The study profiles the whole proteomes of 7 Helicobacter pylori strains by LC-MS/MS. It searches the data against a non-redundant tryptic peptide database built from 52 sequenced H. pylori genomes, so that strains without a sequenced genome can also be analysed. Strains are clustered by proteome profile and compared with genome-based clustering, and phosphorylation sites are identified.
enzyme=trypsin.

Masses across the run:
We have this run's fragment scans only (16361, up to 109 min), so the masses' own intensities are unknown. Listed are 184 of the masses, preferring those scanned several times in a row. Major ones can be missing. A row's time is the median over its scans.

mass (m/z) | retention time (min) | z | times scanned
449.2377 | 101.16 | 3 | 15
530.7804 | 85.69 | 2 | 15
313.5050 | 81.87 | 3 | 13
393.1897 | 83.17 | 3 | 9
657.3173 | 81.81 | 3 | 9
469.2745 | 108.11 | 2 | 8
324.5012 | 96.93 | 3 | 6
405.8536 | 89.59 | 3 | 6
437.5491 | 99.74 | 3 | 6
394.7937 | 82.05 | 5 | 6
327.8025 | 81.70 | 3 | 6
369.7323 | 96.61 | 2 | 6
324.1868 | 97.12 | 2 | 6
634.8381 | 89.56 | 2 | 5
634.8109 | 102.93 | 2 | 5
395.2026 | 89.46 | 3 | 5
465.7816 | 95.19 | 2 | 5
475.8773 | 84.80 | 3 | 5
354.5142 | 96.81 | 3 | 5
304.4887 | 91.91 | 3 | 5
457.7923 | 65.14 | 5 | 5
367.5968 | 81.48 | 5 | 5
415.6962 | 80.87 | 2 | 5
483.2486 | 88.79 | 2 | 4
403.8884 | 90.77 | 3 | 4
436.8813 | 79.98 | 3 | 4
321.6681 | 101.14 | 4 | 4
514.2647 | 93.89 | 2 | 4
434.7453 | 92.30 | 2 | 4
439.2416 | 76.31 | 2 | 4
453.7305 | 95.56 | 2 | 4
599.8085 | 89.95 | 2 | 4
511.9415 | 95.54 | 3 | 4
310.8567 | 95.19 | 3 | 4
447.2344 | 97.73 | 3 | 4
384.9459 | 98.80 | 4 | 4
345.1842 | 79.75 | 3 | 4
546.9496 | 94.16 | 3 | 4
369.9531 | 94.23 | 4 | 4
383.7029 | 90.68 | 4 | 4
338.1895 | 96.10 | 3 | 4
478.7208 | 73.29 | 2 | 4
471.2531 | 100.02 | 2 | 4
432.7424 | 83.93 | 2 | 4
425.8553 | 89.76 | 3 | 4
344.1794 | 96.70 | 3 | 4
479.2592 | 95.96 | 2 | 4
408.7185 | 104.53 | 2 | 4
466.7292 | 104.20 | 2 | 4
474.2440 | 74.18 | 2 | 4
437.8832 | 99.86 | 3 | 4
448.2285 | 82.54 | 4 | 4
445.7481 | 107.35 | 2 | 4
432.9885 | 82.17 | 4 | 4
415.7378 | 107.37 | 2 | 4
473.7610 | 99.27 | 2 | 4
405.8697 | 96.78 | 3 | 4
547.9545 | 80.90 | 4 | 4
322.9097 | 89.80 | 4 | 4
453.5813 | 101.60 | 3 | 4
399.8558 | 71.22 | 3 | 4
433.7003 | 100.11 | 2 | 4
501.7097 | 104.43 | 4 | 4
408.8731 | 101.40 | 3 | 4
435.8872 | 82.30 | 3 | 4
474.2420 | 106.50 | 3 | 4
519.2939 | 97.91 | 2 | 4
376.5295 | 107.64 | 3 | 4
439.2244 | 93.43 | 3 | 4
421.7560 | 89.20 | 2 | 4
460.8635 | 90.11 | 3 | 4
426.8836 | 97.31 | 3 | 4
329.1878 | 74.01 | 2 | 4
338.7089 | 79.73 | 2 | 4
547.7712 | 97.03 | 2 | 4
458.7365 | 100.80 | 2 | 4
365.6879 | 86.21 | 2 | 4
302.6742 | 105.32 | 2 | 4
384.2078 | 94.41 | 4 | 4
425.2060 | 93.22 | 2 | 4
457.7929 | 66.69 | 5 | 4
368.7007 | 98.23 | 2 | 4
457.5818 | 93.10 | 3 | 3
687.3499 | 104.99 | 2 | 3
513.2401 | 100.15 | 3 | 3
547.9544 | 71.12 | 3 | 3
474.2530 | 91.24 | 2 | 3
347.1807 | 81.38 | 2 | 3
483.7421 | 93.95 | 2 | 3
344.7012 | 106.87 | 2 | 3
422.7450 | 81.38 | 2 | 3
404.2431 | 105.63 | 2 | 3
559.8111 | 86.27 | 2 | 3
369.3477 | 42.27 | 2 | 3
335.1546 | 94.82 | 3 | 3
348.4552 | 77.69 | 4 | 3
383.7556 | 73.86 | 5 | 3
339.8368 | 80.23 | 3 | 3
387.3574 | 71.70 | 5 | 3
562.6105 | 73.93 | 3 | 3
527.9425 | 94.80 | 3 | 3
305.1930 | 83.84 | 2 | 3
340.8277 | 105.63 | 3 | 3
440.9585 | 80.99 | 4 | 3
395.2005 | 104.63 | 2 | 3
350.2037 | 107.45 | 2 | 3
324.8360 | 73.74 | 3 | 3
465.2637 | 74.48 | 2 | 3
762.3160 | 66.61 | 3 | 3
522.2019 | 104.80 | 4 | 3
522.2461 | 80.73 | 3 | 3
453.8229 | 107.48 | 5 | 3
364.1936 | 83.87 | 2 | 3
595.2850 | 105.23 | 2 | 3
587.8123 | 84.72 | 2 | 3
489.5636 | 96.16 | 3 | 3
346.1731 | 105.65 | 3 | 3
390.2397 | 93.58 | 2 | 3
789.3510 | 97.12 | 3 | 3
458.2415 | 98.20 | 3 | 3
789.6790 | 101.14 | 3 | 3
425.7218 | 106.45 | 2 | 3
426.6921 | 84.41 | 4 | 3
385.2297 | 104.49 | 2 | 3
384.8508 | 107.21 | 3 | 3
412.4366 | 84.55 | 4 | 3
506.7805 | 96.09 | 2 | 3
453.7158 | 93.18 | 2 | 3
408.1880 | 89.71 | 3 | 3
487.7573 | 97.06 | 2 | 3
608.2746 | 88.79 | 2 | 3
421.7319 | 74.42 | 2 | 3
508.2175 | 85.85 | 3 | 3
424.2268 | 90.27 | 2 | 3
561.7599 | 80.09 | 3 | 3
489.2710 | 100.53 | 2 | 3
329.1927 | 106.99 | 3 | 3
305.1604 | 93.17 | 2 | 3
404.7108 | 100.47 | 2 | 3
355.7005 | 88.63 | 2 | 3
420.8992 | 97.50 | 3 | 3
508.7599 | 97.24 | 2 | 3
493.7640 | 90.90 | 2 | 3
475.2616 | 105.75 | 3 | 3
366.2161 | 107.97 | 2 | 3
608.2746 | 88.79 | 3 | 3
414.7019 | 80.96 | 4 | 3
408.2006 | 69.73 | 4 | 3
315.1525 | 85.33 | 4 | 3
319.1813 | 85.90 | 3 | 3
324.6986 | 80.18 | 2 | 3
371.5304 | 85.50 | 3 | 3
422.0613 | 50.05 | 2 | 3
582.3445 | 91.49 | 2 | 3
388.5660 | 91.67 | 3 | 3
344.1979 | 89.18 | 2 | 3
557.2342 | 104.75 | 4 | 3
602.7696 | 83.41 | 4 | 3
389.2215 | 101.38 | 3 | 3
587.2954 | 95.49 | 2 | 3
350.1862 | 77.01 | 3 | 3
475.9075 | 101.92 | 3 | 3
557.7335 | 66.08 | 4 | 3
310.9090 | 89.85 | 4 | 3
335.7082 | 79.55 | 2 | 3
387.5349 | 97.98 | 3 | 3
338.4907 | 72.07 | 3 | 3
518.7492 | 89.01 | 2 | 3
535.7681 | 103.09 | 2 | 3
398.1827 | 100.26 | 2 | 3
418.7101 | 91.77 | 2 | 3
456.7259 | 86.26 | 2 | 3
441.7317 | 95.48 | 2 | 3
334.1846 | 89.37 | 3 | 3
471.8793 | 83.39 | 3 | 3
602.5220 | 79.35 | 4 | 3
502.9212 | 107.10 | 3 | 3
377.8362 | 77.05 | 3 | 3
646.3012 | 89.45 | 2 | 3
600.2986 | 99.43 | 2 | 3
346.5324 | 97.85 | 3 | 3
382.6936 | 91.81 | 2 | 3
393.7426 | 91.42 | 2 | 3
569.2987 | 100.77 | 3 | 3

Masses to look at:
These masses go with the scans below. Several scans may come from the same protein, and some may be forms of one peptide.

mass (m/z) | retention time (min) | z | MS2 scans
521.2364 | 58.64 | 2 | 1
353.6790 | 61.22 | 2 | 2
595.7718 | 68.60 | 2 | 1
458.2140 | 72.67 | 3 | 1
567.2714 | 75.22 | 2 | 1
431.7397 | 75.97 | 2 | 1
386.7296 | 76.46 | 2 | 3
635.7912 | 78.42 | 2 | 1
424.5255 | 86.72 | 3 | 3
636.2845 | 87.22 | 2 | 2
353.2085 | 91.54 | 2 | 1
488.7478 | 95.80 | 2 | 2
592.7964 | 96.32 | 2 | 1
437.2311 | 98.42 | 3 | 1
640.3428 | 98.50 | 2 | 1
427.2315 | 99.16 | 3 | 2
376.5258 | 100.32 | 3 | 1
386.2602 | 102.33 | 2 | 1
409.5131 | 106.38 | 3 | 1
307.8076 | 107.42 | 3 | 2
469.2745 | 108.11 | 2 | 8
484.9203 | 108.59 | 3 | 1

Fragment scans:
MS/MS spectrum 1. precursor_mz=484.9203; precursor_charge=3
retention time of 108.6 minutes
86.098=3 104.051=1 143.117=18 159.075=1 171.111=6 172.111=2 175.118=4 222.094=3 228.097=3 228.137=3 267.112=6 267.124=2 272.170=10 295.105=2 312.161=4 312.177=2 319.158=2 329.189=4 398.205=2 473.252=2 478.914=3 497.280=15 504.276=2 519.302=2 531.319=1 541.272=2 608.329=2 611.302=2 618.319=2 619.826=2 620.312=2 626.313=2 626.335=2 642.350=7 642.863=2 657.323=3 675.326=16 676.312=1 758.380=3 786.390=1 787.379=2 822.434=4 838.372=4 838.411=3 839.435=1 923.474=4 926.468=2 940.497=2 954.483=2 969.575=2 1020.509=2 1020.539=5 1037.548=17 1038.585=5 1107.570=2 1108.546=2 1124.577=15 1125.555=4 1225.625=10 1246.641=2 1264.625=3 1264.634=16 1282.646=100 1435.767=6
Peptide call: GIGTSPTGREPAPGR (prob. 99%)
Source protein: TonB-dependent receptor family protein (F7218_07865, A0A7K1P211)
Fragment annotation: 86.098 -> imm L/I | 143.117 -> a2 | 159.075 -> int. GT | 171.111 -> b2 | 175.118 -> y1 | 228.137 -> b3 | 312.161 -> y3-NH3 | 329.189 -> y3 | 398.205 -> b5-H2O | 478.914 -> parent-H2O+++ | 497.280 -> y5 | 541.272 -> int. PTGRE | 626.335 -> y6 | 822.434 -> y8-NH3 | 839.435 -> y8 | 923.474 -> y9-NH3 | 940.497 -> y9 | 1020.509 -> y10-NH3 | 1037.548 -> y10 | 1107.570 -> y11-NH3 | 1124.577 -> b12 | 1225.625 -> y12 | 1264.634 -> y13-H2O | 1282.646 -> y13

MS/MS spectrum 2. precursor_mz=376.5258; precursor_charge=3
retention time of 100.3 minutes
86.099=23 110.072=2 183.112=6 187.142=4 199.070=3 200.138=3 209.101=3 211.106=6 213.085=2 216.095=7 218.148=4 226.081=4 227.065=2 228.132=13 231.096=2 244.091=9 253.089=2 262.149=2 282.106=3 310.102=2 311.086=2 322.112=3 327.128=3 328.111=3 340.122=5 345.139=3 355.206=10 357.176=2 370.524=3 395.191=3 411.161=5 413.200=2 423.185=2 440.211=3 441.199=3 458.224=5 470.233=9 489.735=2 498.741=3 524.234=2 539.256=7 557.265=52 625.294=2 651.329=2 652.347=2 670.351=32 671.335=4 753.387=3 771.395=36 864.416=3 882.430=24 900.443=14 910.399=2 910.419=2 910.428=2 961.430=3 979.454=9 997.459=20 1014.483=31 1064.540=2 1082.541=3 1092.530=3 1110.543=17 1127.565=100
Peptide call: LNETLSDHAK (prob. 99%)
Source protein: NAD(P)H-dependent oxidoreductase (F7218_07480, A0A5M8VN75)
Fragment annotation: 110.072 -> imm H | 200.138 -> a2 | 209.101 -> int. HA | 211.106 -> b2-NH3 | 213.085 -> int. ET-H2O | 216.095 -> int. NE-CO | 218.148 -> y2 | 226.081 -> int. NE-H2O | 228.132 -> b2 | 231.096 -> int. ET | 244.091 -> int. NE | 322.112 -> int. SDH-H2O | 327.128 -> int. NET-H2O | 340.122 -> int. SDH | 345.139 -> int. NET | 355.206 -> y3 | 357.176 -> b3 | 370.524 -> parent-H2O+++ | 411.161 -> int. SDHA | 440.211 -> b4-H2O | 441.199 -> b4-NH3 | 458.224 -> b4 | 470.233 -> y4 | 498.741 -> y9-H2O++ | 539.256 -> y5-H2O | 557.265 -> y5 | 652.347 -> y6-H2O | 670.351 -> y6 | 753.387 -> y7-H2O | 771.395 -> y7 | 882.430 -> y8-H2O | 900.443 -> y8 | 910.428 -> b8 | 997.459 -> y9-NH3 | 1014.483 -> y9 | 1127.565 -> parent

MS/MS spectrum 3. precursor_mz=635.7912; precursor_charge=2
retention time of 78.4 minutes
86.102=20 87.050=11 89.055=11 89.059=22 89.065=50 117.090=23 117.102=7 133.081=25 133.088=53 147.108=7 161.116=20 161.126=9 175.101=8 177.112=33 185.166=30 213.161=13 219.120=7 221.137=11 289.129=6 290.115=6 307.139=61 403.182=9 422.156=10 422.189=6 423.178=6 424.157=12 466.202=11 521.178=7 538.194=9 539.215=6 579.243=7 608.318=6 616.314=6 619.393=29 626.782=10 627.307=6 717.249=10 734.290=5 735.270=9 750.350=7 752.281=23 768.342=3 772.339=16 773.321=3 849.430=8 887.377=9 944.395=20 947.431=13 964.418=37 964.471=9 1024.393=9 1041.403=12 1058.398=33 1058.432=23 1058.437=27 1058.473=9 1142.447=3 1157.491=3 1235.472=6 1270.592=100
Peptide call: LVNGDHNVDC[+57.0215]K (prob. 99%)
Source protein: a variant or close relative of PhnA (phnA, O50577)
Fragment annotation: 185.166 -> a2 | 213.161 -> b2 | 290.115 -> y2-NH3 | 307.139 -> y2 | 424.157 -> int. NGDH | 466.202 -> int. DHNV | 579.243 -> y10++ | 626.782 -> parent-H2O++ | 750.350 -> b7 | 772.339 -> y6 | 849.430 -> b8 | 887.377 -> y7 | 944.395 -> y8 | 947.431 -> b9-NH3 | 1041.403 -> y9-NH3 | 1058.432 -> y9 | 1157.491 -> y10

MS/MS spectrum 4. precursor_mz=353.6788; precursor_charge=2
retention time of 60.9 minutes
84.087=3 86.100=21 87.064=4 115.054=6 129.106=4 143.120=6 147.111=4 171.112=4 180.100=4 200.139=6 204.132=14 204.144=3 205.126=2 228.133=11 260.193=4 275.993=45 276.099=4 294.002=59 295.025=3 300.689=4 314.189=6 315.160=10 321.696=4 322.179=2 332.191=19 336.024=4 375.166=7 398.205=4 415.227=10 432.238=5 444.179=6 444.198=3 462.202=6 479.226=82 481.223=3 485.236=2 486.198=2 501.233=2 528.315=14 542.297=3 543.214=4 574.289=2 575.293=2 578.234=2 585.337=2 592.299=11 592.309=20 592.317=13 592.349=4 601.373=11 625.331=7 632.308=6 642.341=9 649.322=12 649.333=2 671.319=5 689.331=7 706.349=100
Peptide call: GGLM[+15.9949]QGK (prob. 99%)
Source protein: NAD(P)H-dependent oxidoreductase (F7218_07480, A0A5M8VN75)
Fragment annotation: 147.111 -> y1 | 200.139 -> a3 | 204.132 -> y2 | 228.133 -> b3 | 315.160 -> y3-NH3 | 332.191 -> y3 | 375.166 -> b4 | 415.227 -> y4-CH4SO | 462.202 -> y4-NH3 | 479.226 -> y4 | 486.198 -> b5-NH3 | 543.214 -> b6-NH3 | 592.309 -> y5 | 632.308 -> y6-NH3 | 649.333 -> y6 | 706.349 -> parent

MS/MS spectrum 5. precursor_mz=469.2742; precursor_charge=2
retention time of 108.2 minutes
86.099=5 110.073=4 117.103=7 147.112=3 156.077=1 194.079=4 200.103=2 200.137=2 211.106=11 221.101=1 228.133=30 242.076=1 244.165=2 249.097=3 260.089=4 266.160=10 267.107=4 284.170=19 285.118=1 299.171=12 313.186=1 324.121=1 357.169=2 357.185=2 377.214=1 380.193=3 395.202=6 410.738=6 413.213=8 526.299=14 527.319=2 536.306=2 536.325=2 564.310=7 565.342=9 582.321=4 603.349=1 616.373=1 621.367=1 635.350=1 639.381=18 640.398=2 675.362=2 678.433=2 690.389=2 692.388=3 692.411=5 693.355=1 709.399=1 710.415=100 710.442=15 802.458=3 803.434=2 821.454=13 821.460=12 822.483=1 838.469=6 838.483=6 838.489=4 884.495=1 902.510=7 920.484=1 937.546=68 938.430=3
Peptide call: VQALLEHK (prob. 99%)
Source protein: Alanine--tRNA ligase (alaS, P56452)
Fragment annotation: 110.073 -> imm H | 147.112 -> y1 | 200.103 -> int. QA | 200.137 -> a2 | 211.106 -> b2-NH3 | 228.133 -> b2 | 249.097 -> int. EH-H2O | 266.160 -> y2-H2O | 267.107 -> int. EH | 284.170 -> y2 | 299.171 -> b3 | 313.186 -> int. QAL | 380.193 -> int. LEH | 395.202 -> y3-H2O | 410.738 -> y7-H2O++ | 413.213 -> y3 | 526.299 -> y4 | 621.367 -> y5-H2O | 639.381 -> y5 | 692.411 -> y6-H2O | 710.415 -> y6 | 821.454 -> y7-NH3 | 838.483 -> y7 | 937.546 -> parent

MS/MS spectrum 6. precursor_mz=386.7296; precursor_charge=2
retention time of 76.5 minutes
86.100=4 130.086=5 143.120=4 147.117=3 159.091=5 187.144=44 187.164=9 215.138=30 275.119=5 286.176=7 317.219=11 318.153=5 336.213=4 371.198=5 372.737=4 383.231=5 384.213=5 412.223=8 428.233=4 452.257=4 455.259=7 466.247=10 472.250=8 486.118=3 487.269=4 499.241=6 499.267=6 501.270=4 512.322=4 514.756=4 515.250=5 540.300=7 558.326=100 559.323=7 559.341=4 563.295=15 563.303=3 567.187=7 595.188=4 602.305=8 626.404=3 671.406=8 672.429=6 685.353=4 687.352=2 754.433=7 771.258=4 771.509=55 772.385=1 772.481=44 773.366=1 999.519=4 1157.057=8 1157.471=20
Peptide call: unidentified

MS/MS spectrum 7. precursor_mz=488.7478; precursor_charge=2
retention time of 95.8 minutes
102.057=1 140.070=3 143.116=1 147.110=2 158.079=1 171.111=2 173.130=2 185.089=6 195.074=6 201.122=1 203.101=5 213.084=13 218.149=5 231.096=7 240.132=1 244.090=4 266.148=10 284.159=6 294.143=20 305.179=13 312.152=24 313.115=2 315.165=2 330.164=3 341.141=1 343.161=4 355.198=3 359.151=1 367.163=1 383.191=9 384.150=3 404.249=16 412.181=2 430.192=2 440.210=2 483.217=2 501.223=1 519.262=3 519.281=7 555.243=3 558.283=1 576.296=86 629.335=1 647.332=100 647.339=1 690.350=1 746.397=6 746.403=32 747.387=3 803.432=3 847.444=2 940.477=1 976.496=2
Peptide call: ETVAGDVSAK (prob. 99%)
Source protein: OmpA family protein (F7218_06335, A0A7K1P178)
Fragment annotation: 102.057 -> a1 | 143.116 -> int. VA-CO | 171.111 -> int. VA | 201.122 -> y2-NH3 | 203.101 -> a2 | 213.084 -> b2-H2O | 218.149 -> y2 | 231.096 -> b2 | 244.090 -> int. AGD | 305.179 -> y3 | 312.152 -> b3-H2O | 315.165 -> y7-H2O++ | 330.164 -> b3 | 343.161 -> int. VAGD | 383.191 -> b4-H2O | 404.249 -> y4 | 440.210 -> b5-H2O | 519.281 -> y5 | 555.243 -> b6-H2O | 558.283 -> y6-H2O | 576.296 -> y6 | 629.335 -> y7-H2O | 647.339 -> y7 | 746.403 -> y8 | 847.444 -> y9 | 976.496 -> parent

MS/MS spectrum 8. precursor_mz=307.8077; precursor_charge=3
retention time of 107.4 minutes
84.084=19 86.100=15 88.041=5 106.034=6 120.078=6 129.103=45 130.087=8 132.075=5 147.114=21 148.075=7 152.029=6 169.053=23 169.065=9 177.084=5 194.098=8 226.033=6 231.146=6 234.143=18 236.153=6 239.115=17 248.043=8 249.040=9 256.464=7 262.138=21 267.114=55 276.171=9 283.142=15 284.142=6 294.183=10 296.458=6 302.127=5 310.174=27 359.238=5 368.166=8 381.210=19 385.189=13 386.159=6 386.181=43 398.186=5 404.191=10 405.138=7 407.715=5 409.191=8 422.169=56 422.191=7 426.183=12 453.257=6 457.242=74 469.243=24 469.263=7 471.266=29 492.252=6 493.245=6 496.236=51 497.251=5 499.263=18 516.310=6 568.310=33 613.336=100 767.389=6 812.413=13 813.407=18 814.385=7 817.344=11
Peptide call: no peptide assigned

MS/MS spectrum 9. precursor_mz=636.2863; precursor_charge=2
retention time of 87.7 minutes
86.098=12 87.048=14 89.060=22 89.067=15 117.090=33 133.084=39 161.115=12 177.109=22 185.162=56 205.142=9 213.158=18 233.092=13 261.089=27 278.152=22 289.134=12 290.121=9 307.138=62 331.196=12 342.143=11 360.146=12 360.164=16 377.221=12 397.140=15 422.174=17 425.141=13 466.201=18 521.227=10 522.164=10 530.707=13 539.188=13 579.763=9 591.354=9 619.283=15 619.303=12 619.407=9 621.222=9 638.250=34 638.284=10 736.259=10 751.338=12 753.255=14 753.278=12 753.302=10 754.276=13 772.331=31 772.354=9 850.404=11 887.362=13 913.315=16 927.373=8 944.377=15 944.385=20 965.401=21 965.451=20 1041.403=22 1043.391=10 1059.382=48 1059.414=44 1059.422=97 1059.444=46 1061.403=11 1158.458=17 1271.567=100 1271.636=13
Relative to scan 3, the neutral mass is about 0.99 Da heavier. Shared peaks include that scan's b2, y2, y6, y7 and y8. Moved by the same mass: that scan's b7 to 751.338, b8 to 850.404, y9 to 1059.414.
Peptide call: LVN[+0.9840]GDHNVDC[+57.0215]K (prob. 99%)
Source protein: a variant or close relative of PhnA (phnA, O50577)
Fragment annotation: 86.098 -> imm L/I | 185.162 -> a2 | 213.158 -> b2 | 289.134 -> y2-H2O | 290.121 -> y2-NH3 | 307.138 -> y2 | 422.174 -> y3 | 425.141 -> int. N[+0.9840]GDH | 466.201 -> int. DHNV | 619.283 -> b6-H2O | 751.338 -> b7 | 772.331 -> y6 | 850.404 -> b8 | 887.362 -> y7 | 927.373 -> y8-NH3 | 944.385 -> y8 | 965.451 -> b9 | 1041.403 -> y9-H2O | 1059.414 -> y9 | 1271.567 -> parent

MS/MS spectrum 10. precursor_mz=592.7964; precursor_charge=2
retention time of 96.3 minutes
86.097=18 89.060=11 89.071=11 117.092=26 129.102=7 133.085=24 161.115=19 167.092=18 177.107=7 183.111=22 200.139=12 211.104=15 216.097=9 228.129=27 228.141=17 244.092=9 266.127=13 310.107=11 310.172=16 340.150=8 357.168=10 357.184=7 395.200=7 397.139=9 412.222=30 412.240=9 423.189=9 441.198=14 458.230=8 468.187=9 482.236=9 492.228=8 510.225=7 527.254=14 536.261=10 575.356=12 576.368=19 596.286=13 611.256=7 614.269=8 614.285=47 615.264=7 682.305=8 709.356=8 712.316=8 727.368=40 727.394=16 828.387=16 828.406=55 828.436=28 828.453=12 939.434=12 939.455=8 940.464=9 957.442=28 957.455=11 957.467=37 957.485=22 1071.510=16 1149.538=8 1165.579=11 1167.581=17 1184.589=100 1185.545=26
Against scan 2, this peptide measures about 57.02 Da heavier. The peaks in common include scan 2's b3 and b4. Moved by the same mass: that scan's y3 to 412.222, y4 to 527.254, y5 to 614.285, y6 to 727.368, y7 to 828.406.
Peptide call: LNETLSDH[+57.0215]AK (prob. 75%)
Source protein: NAD(P)H-dependent oxidoreductase (F7218_07480, A0A5M8VN75), if the peptide is right
Fragment annotation: 86.097 -> imm L/I | 129.102 -> y1-H2O | 200.139 -> a2 | 211.104 -> b2-NH3 | 340.150 -> b3-NH3 | 357.184 -> b3 | 395.200 -> y3-NH3 | 412.222 -> y3 | 441.198 -> b4-NH3 | 458.230 -> b4 | 510.225 -> y4-NH3 | 527.254 -> y4 | 536.261 -> y9++ | 596.286 -> y5-H2O | 614.285 -> y5 | 709.356 -> y6-H2O | 727.368 -> y6 | 828.406 -> y7 | 939.455 -> y8-H2O | 957.467 -> y8 | 1071.510 -> y9 | 1184.589 -> parent

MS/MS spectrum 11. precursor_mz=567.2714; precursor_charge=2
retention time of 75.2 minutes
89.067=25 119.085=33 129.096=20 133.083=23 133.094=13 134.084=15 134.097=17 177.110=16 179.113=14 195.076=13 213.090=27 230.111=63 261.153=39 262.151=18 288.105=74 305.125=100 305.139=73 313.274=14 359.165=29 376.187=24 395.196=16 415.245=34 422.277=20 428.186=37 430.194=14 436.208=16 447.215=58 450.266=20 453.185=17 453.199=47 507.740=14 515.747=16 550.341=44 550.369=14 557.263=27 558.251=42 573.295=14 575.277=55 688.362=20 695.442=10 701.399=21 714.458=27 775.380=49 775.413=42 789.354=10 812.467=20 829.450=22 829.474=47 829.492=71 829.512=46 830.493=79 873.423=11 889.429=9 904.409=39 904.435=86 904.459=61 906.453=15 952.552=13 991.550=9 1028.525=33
Peptide call: TQESIQADNK (prob. 99%)
Source protein: Methyl-accepting chemotaxis protein (TlpA) (A0A6F8EBP9)
Fragment annotation: 213.090 -> b2-NH3 | 230.111 -> b2 | 261.153 -> y2 | 376.187 -> y3 | 428.186 -> b4-H2O | 430.194 -> y4-NH3 | 447.215 -> y4 | 507.740 -> y9-H2O++ | 557.263 -> y5-H2O | 558.251 -> y5-NH3 | 575.277 -> y5 | 688.362 -> y6 | 775.380 -> y7 | 904.435 -> y8

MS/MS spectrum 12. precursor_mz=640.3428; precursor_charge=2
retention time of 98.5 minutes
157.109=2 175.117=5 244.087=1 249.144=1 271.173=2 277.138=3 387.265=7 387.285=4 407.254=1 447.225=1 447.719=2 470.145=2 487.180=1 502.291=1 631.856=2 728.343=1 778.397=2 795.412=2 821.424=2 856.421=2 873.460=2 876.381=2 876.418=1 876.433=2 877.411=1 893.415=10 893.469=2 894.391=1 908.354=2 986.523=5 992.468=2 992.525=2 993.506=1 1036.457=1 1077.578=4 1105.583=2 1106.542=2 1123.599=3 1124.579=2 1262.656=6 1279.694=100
Peptide call: RHIQNEDVLR (prob. 99%)
Source protein: Pyridoxine 5'-phosphate synthase (pdxJ, Q9ZJ29)
Fragment annotation: 157.109 -> y1-H2O | 175.117 -> y1 | 271.173 -> y2-NH3 | 277.138 -> b2-NH3 | 387.265 -> y3 | 407.254 -> b3 | 487.180 -> int. QNED | 502.291 -> y4 | 728.343 -> y6-NH3 | 778.397 -> b6 | 856.421 -> y7-NH3 | 873.460 -> y7 | 876.381 -> b7-NH3 | 893.415 -> b7 | 986.523 -> y8 | 1077.578 -> a9 | 1105.583 -> b9 | 1106.542 -> y9-NH3 | 1123.599 -> y9 | 1279.694 -> parent

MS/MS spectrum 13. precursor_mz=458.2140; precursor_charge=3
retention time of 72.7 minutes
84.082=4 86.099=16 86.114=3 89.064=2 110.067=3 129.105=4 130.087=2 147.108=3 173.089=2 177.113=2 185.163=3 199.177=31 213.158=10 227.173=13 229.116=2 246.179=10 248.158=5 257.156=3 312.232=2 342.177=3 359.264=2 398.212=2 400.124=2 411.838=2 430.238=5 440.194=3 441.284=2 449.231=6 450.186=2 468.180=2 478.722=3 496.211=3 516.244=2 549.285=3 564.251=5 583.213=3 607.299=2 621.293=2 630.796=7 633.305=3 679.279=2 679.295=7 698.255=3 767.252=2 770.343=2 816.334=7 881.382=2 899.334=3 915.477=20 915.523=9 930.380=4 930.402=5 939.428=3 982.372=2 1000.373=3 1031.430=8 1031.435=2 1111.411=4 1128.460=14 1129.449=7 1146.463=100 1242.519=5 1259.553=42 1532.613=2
Peptide call: IIDTNHDDSNTK (prob. 99%)
Source protein: 6-phosphogluconolactonase (pgl, A0AAE7PBQ4)
Fragment annotation: 86.099 -> imm L/I | 130.087 -> y1-NH3 | 173.089 -> y3-NH3++ | 199.177 -> a2 | 227.173 -> b2 | 229.116 -> int. ID | 248.158 -> y2 | 449.231 -> y4 | 468.180 -> int. DTNH | 564.251 -> y5 | 679.295 -> y6 | 816.334 -> y7 | 930.380 -> y8 | 1031.435 -> y9 | 1128.460 -> y10-H2O | 1129.449 -> y10-NH3 | 1146.463 -> y10 | 1242.519 -> y11-NH3 | 1259.553 -> y11

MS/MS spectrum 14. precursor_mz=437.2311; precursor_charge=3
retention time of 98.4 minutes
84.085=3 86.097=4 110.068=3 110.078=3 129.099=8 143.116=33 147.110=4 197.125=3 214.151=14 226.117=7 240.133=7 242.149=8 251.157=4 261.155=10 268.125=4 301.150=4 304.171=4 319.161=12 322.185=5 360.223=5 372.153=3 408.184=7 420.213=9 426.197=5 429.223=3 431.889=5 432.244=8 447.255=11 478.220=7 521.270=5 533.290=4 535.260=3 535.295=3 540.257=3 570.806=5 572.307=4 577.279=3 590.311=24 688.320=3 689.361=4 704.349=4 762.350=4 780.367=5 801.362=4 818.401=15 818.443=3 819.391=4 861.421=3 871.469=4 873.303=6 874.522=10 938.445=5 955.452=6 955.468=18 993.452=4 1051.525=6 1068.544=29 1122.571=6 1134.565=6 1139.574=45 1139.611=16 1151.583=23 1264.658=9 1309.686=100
Peptide call: [+57.0215]-IALHNQESVNK (prob. 80%)
Source protein: a variant or close relative of site-specific DNA-methyltransferase (adenine-specific) (F7218_06880, A0A7K1P1S2), if the peptide is right
Fragment annotation: 86.097 -> imm L/I | 143.116 -> a1 | 214.151 -> a2 | 242.149 -> b2 | 261.155 -> y2 | 301.150 -> int. SVN | 322.185 -> int. ALH | 360.223 -> y3 | 372.153 -> int. NQE | 447.255 -> y4 | 704.349 -> y6 | 801.362 -> y7-NH3 | 818.401 -> y7 | 938.445 -> y8-NH3 | 955.452 -> y8 | 1051.525 -> y9-NH3 | 1068.544 -> y9 | 1139.574 -> y10 | 1309.686 -> parent

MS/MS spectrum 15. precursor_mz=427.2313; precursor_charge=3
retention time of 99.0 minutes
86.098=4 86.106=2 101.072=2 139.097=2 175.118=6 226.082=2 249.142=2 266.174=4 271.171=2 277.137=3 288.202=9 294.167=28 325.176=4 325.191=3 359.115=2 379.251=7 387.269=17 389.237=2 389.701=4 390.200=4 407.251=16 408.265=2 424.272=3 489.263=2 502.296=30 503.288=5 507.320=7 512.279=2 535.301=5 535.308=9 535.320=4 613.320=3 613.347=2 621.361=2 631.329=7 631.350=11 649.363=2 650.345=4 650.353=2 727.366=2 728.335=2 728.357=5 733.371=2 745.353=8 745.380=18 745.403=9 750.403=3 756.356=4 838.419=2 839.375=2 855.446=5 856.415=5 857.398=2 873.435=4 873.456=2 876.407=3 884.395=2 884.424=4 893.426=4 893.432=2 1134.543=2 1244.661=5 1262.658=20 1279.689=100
Same neutral mass as scan 12, in a different charge state. Shared peaks include that scan's b3, b7, y1, y3 and y4.
Peptide call: RHIQNEDVLR (prob. 99%)
Source protein: Pyridoxine 5'-phosphate synthase (pdxJ, Q9ZJ29)
Fragment annotation: 86.098 -> imm L/I | 101.072 -> imm Q | 175.118 -> y1 | 266.174 -> a2 | 277.137 -> b2-NH3 | 288.202 -> y2 | 294.167 -> b2 | 325.176 -> b5++ | 379.251 -> a3 | 387.269 -> y3 | 389.237 -> b3-H2O | 389.701 -> b6++ | 390.200 -> b6++ M+1 | 407.251 -> b3 | 502.296 -> y4 | 535.308 -> b4 | 613.320 -> y5-H2O | 621.361 -> a5 | 631.350 -> y5 | 649.363 -> b5 | 727.366 -> y6-H2O | 728.357 -> y6-NH3 | 745.380 -> y6 | 856.415 -> y7-NH3 | 873.435 -> y7 | 876.407 -> b7-NH3 | 893.426 -> b7 | 1279.689 -> parent

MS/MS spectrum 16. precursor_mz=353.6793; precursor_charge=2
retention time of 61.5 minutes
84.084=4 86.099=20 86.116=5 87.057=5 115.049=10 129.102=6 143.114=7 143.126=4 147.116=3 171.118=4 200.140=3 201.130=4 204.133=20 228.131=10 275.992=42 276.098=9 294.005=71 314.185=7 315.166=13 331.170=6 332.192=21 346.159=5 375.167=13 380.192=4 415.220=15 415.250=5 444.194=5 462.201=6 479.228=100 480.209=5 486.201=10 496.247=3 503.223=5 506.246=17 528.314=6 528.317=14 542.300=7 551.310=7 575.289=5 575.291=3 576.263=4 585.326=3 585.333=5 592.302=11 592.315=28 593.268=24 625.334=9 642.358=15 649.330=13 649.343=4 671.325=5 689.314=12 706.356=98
The same precursor as scan 4. Recurring here: scan 4's b3, b4, y2, y3, y4, y5 and y6.
Peptide call: GGLM[+15.9949]QGK (prob. 98%)
Source protein: NAD(P)H-dependent oxidoreductase (F7218_07480, A0A5M8VN75)
Fragment annotation: 86.099 -> imm L/I | 87.057 -> a2 | 115.049 -> b2 | 129.102 -> y1-H2O | 200.140 -> a3 | 204.133 -> y2 | 228.131 -> b3 | 315.166 -> y3-NH3 | 332.192 -> y3 | 375.167 -> b4 | 462.201 -> y4-NH3 | 479.228 -> y4 | 486.201 -> b5-NH3 | 496.247 -> b6-CH4SO | 503.223 -> b5 | 528.314 -> y5-CH4SO | 575.289 -> y5-NH3 | 585.333 -> y6-CH4SO | 592.315 -> y5 | 649.330 -> y6 | 706.356 -> parent

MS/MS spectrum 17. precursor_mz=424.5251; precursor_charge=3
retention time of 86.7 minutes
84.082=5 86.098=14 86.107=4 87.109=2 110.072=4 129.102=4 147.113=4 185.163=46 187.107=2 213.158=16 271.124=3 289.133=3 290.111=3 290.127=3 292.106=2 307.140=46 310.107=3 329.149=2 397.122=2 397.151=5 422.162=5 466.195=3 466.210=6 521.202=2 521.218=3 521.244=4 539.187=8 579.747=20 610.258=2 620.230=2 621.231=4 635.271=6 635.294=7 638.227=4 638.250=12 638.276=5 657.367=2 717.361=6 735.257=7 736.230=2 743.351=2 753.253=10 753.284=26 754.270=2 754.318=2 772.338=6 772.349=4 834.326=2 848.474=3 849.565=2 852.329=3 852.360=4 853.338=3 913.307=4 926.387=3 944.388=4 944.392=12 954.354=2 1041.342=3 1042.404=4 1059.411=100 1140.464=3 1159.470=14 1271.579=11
Same neutral mass as scan 9, at another charge. The peaks in common include that scan's b2, y2, y6, y8 and y9.
Peptide call: LVN[+0.9840]GDHNVDC[+57.0215]K (prob. 99%)
Source protein: a variant or close relative of PhnA (phnA, O50577)
Fragment annotation: 86.098 -> imm L/I | 110.072 -> imm H | 129.102 -> y1-H2O | 147.113 -> y1 | 185.163 -> a2 | 213.158 -> b2 | 289.133 -> y2-H2O | 307.140 -> y2 | 422.162 -> y3 | 521.202 -> y9-H2O++ | 521.244 -> y4 | 579.747 -> y10++ | 635.271 -> y5 | 754.318 -> y6-H2O | 772.338 -> y6 | 926.387 -> y8-H2O | 944.388 -> y8 | 1042.404 -> y9-NH3 | 1059.411 -> y9 | 1140.464 -> y10-H2O

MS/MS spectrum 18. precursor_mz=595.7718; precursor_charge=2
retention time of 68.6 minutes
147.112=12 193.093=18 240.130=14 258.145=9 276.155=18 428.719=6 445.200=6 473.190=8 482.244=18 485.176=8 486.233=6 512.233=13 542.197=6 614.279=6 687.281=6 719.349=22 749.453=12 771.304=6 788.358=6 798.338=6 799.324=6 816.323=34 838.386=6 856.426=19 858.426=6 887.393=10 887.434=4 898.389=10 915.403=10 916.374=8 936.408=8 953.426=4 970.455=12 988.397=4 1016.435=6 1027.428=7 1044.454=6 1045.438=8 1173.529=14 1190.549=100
Peptide call: GYNHSQEVEK (prob. 99%)
Source protein: NAD(P)H-dependent oxidoreductase (F7218_07480, A0A5M8VN75)
Fragment annotation: 147.112 -> y1 | 258.145 -> y2-H2O | 276.155 -> y2 | 428.719 -> y7++ | 542.197 -> b5-NH3 | 687.281 -> b6 | 719.349 -> y6 | 816.323 -> b7 | 856.426 -> y7 | 887.393 -> a8 | 915.403 -> b8 | 953.426 -> y8-NH3 | 970.455 -> y8 | 1016.435 -> a9 | 1027.428 -> b9-NH3 | 1044.454 -> b9

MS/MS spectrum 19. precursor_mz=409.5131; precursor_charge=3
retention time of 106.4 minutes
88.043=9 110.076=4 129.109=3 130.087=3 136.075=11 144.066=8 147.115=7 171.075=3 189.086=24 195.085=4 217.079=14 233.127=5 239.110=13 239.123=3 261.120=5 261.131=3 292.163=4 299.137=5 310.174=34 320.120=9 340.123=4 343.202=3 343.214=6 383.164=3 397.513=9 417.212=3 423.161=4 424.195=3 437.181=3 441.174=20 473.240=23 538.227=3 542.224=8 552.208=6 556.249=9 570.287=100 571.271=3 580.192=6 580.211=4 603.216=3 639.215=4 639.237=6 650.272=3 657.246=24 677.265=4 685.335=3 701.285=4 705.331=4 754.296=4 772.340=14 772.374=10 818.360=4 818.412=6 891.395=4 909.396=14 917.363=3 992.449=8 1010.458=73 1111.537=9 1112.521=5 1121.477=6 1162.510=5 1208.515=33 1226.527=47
Peptide call: DTTHSDPYYK (prob. 99%)
Source protein: Methyl-accepting chemotaxis protein (TlpA) (A0A6F8EBP9)
Fragment annotation: 130.087 -> y1-NH3 | 136.075 -> imm Y | 147.115 -> y1 | 189.086 -> a2 | 217.079 -> b2 | 233.127 -> int. PY-CO | 261.120 -> int. PY | 292.163 -> y2-H2O | 310.174 -> y2 | 320.120 -> b6-H2O++ | 340.123 -> int. HSD | 437.181 -> b4-H2O | 441.174 -> int. THSD | 473.240 -> y3 | 542.224 -> b5 | 556.249 -> y9++ | 570.287 -> y4 | 639.237 -> b6-H2O | 657.246 -> b6 | 754.296 -> b7 | 772.340 -> y6 | 891.395 -> y7-H2O | 909.396 -> y7 | 917.363 -> b8 | 992.449 -> y8-H2O | 1010.458 -> y8 | 1226.527 -> parent

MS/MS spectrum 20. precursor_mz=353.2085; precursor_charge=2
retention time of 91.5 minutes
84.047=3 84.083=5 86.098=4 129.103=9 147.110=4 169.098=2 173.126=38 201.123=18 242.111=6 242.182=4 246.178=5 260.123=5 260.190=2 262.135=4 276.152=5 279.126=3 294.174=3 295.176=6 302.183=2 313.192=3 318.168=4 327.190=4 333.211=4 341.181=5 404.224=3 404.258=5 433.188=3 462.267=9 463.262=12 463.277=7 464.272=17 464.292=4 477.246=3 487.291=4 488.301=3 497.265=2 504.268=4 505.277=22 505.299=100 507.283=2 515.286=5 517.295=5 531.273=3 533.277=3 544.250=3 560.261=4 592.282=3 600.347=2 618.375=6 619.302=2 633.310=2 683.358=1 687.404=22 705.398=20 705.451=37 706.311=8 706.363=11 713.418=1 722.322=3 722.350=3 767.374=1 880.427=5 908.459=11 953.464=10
Peptide call: SLTASVK (prob. 90%)
Source protein: Outer membrane protein HofB (hofB, A0A7G1HPT2)
Fragment annotation: 86.098 -> imm L/I | 129.103 -> y1-H2O | 147.110 -> y1 | 173.126 -> a2 | 201.123 -> b2 | 242.111 -> int. TAS-H2O | 246.178 -> y2 | 260.123 -> int. TAS | 333.211 -> y3 | 404.258 -> y4 | 487.291 -> y5-H2O | 505.299 -> y5 | 618.375 -> y6

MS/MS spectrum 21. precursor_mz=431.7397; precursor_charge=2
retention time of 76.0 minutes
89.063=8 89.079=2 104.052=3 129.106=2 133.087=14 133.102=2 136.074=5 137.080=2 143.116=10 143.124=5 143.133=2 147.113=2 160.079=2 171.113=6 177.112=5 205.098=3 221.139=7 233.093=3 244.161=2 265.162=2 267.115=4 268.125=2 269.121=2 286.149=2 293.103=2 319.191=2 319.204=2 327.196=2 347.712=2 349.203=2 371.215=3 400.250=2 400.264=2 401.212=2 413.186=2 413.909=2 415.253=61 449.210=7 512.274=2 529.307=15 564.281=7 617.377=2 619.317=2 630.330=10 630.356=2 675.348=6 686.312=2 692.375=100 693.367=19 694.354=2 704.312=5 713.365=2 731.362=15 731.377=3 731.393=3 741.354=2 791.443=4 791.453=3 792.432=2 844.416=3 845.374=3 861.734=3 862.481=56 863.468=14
Peptide call: AVYERPK (prob. 99%)
Source protein: Competence protein (HG562_07560, A0AAE7P6A4)
Fragment annotation: 136.074 -> imm Y | 143.116 -> a2 | 147.113 -> y1 | 171.113 -> b2 | 244.161 -> y2 | 265.162 -> y4++ | 400.264 -> y3 | 512.274 -> y4-NH3 | 529.307 -> y4 | 619.317 -> b5 | 675.348 -> y5-NH3 | 692.375 -> y5 | 791.443 -> y6 | 862.481 -> parent

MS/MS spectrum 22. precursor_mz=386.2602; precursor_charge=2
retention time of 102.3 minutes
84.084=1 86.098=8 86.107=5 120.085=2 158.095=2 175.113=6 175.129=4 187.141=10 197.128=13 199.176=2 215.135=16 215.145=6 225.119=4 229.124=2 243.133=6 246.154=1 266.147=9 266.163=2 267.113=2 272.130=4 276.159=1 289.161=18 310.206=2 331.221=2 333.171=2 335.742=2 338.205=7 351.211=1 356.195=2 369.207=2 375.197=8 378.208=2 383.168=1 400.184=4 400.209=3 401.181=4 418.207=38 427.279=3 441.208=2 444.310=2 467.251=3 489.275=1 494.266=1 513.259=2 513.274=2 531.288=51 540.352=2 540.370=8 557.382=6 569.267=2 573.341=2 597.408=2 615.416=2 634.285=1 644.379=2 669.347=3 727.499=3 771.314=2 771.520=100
Peptide call: no confident match

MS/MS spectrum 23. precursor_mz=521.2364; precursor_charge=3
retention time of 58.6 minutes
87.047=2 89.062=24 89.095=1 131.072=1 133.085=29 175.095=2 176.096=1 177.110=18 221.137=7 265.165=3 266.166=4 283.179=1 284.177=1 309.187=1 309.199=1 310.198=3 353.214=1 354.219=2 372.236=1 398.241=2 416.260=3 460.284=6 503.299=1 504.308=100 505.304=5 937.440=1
Peptide call: no reliable match

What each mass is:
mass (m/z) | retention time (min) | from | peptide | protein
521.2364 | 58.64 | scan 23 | no label | -
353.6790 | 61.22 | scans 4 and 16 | GGLM[+15.9949]QGK | NAD(P)H-dependent oxidoreductase (A0A5M8VN75)
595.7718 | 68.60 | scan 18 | GYNHSQEVEK | NAD(P)H-dependent oxidoreductase (A0A5M8VN75)
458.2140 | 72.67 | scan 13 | IIDTNHDDSNTK | pgl
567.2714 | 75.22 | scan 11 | TQESIQADNK | Methyl-accepting chemotaxis protein (TlpA) (A0A6F8EBP9)
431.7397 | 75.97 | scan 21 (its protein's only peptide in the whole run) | AVYERPK | Competence protein (A0AAE7P6A4) (rests on one peptide)
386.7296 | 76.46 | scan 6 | no label | -
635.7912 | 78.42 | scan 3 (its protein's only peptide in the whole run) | LVNGDHNVDC[+57.0215]K | a variant or close relative of phnA (rests on one peptide)
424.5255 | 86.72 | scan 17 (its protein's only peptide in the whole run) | LVN[+0.9840]GDHNVDC[+57.0215]K | a variant or close relative of phnA (rests on one peptide)
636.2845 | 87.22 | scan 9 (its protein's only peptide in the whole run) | LVN[+0.9840]GDHNVDC[+57.0215]K | a variant or close relative of phnA (rests on one peptide)
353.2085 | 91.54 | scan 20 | SLTASVK | hofB
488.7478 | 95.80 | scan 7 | ETVAGDVSAK | OmpA family protein (A0A7K1P178)
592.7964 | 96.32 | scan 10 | LNETLSDH[+57.0215]AK (uncertain) | NAD(P)H-dependent oxidoreductase (A0A5M8VN75), if the peptide is right
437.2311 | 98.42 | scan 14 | [+57.0215]-IALHNQESVNK (uncertain) | a variant or close relative of site-specific DNA-methyltransferase (adenine-specific) (A0A7K1P1S2), if the peptide is right
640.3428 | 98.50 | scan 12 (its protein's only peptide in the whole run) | RHIQNEDVLR | pdxJ (rests on one peptide)
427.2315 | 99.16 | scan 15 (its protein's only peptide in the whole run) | RHIQNEDVLR | pdxJ (rests on one peptide)
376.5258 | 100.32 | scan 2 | LNETLSDHAK | NAD(P)H-dependent oxidoreductase (A0A5M8VN75)
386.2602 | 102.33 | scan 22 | no label | -
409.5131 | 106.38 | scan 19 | DTTHSDPYYK | Methyl-accepting chemotaxis protein (TlpA) (A0A6F8EBP9)
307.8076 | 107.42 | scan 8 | no label | -
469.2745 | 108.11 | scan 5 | VQALLEHK | alaS
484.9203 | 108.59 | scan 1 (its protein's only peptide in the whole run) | GIGTSPTGREPAPGR | TonB-dependent receptor family protein (A0A7K1P211) (rests on one peptide)

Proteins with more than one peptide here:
- Scans 2, 4, 16 and 18: 3 peptides of NAD(P)H-dependent oxidoreductase (F7218_07480, A0A5M8VN75). These scans cover residues 20-29, 47-56 and 111-117 of its 194 residues. Scan 10 may belong here too.
- Scans 11 and 19: 2 peptides of Methyl-accepting chemotaxis protein (TlpA) (A0A6F8EBP9). These scans cover residues 83-92 and 316-325 of its 612 residues.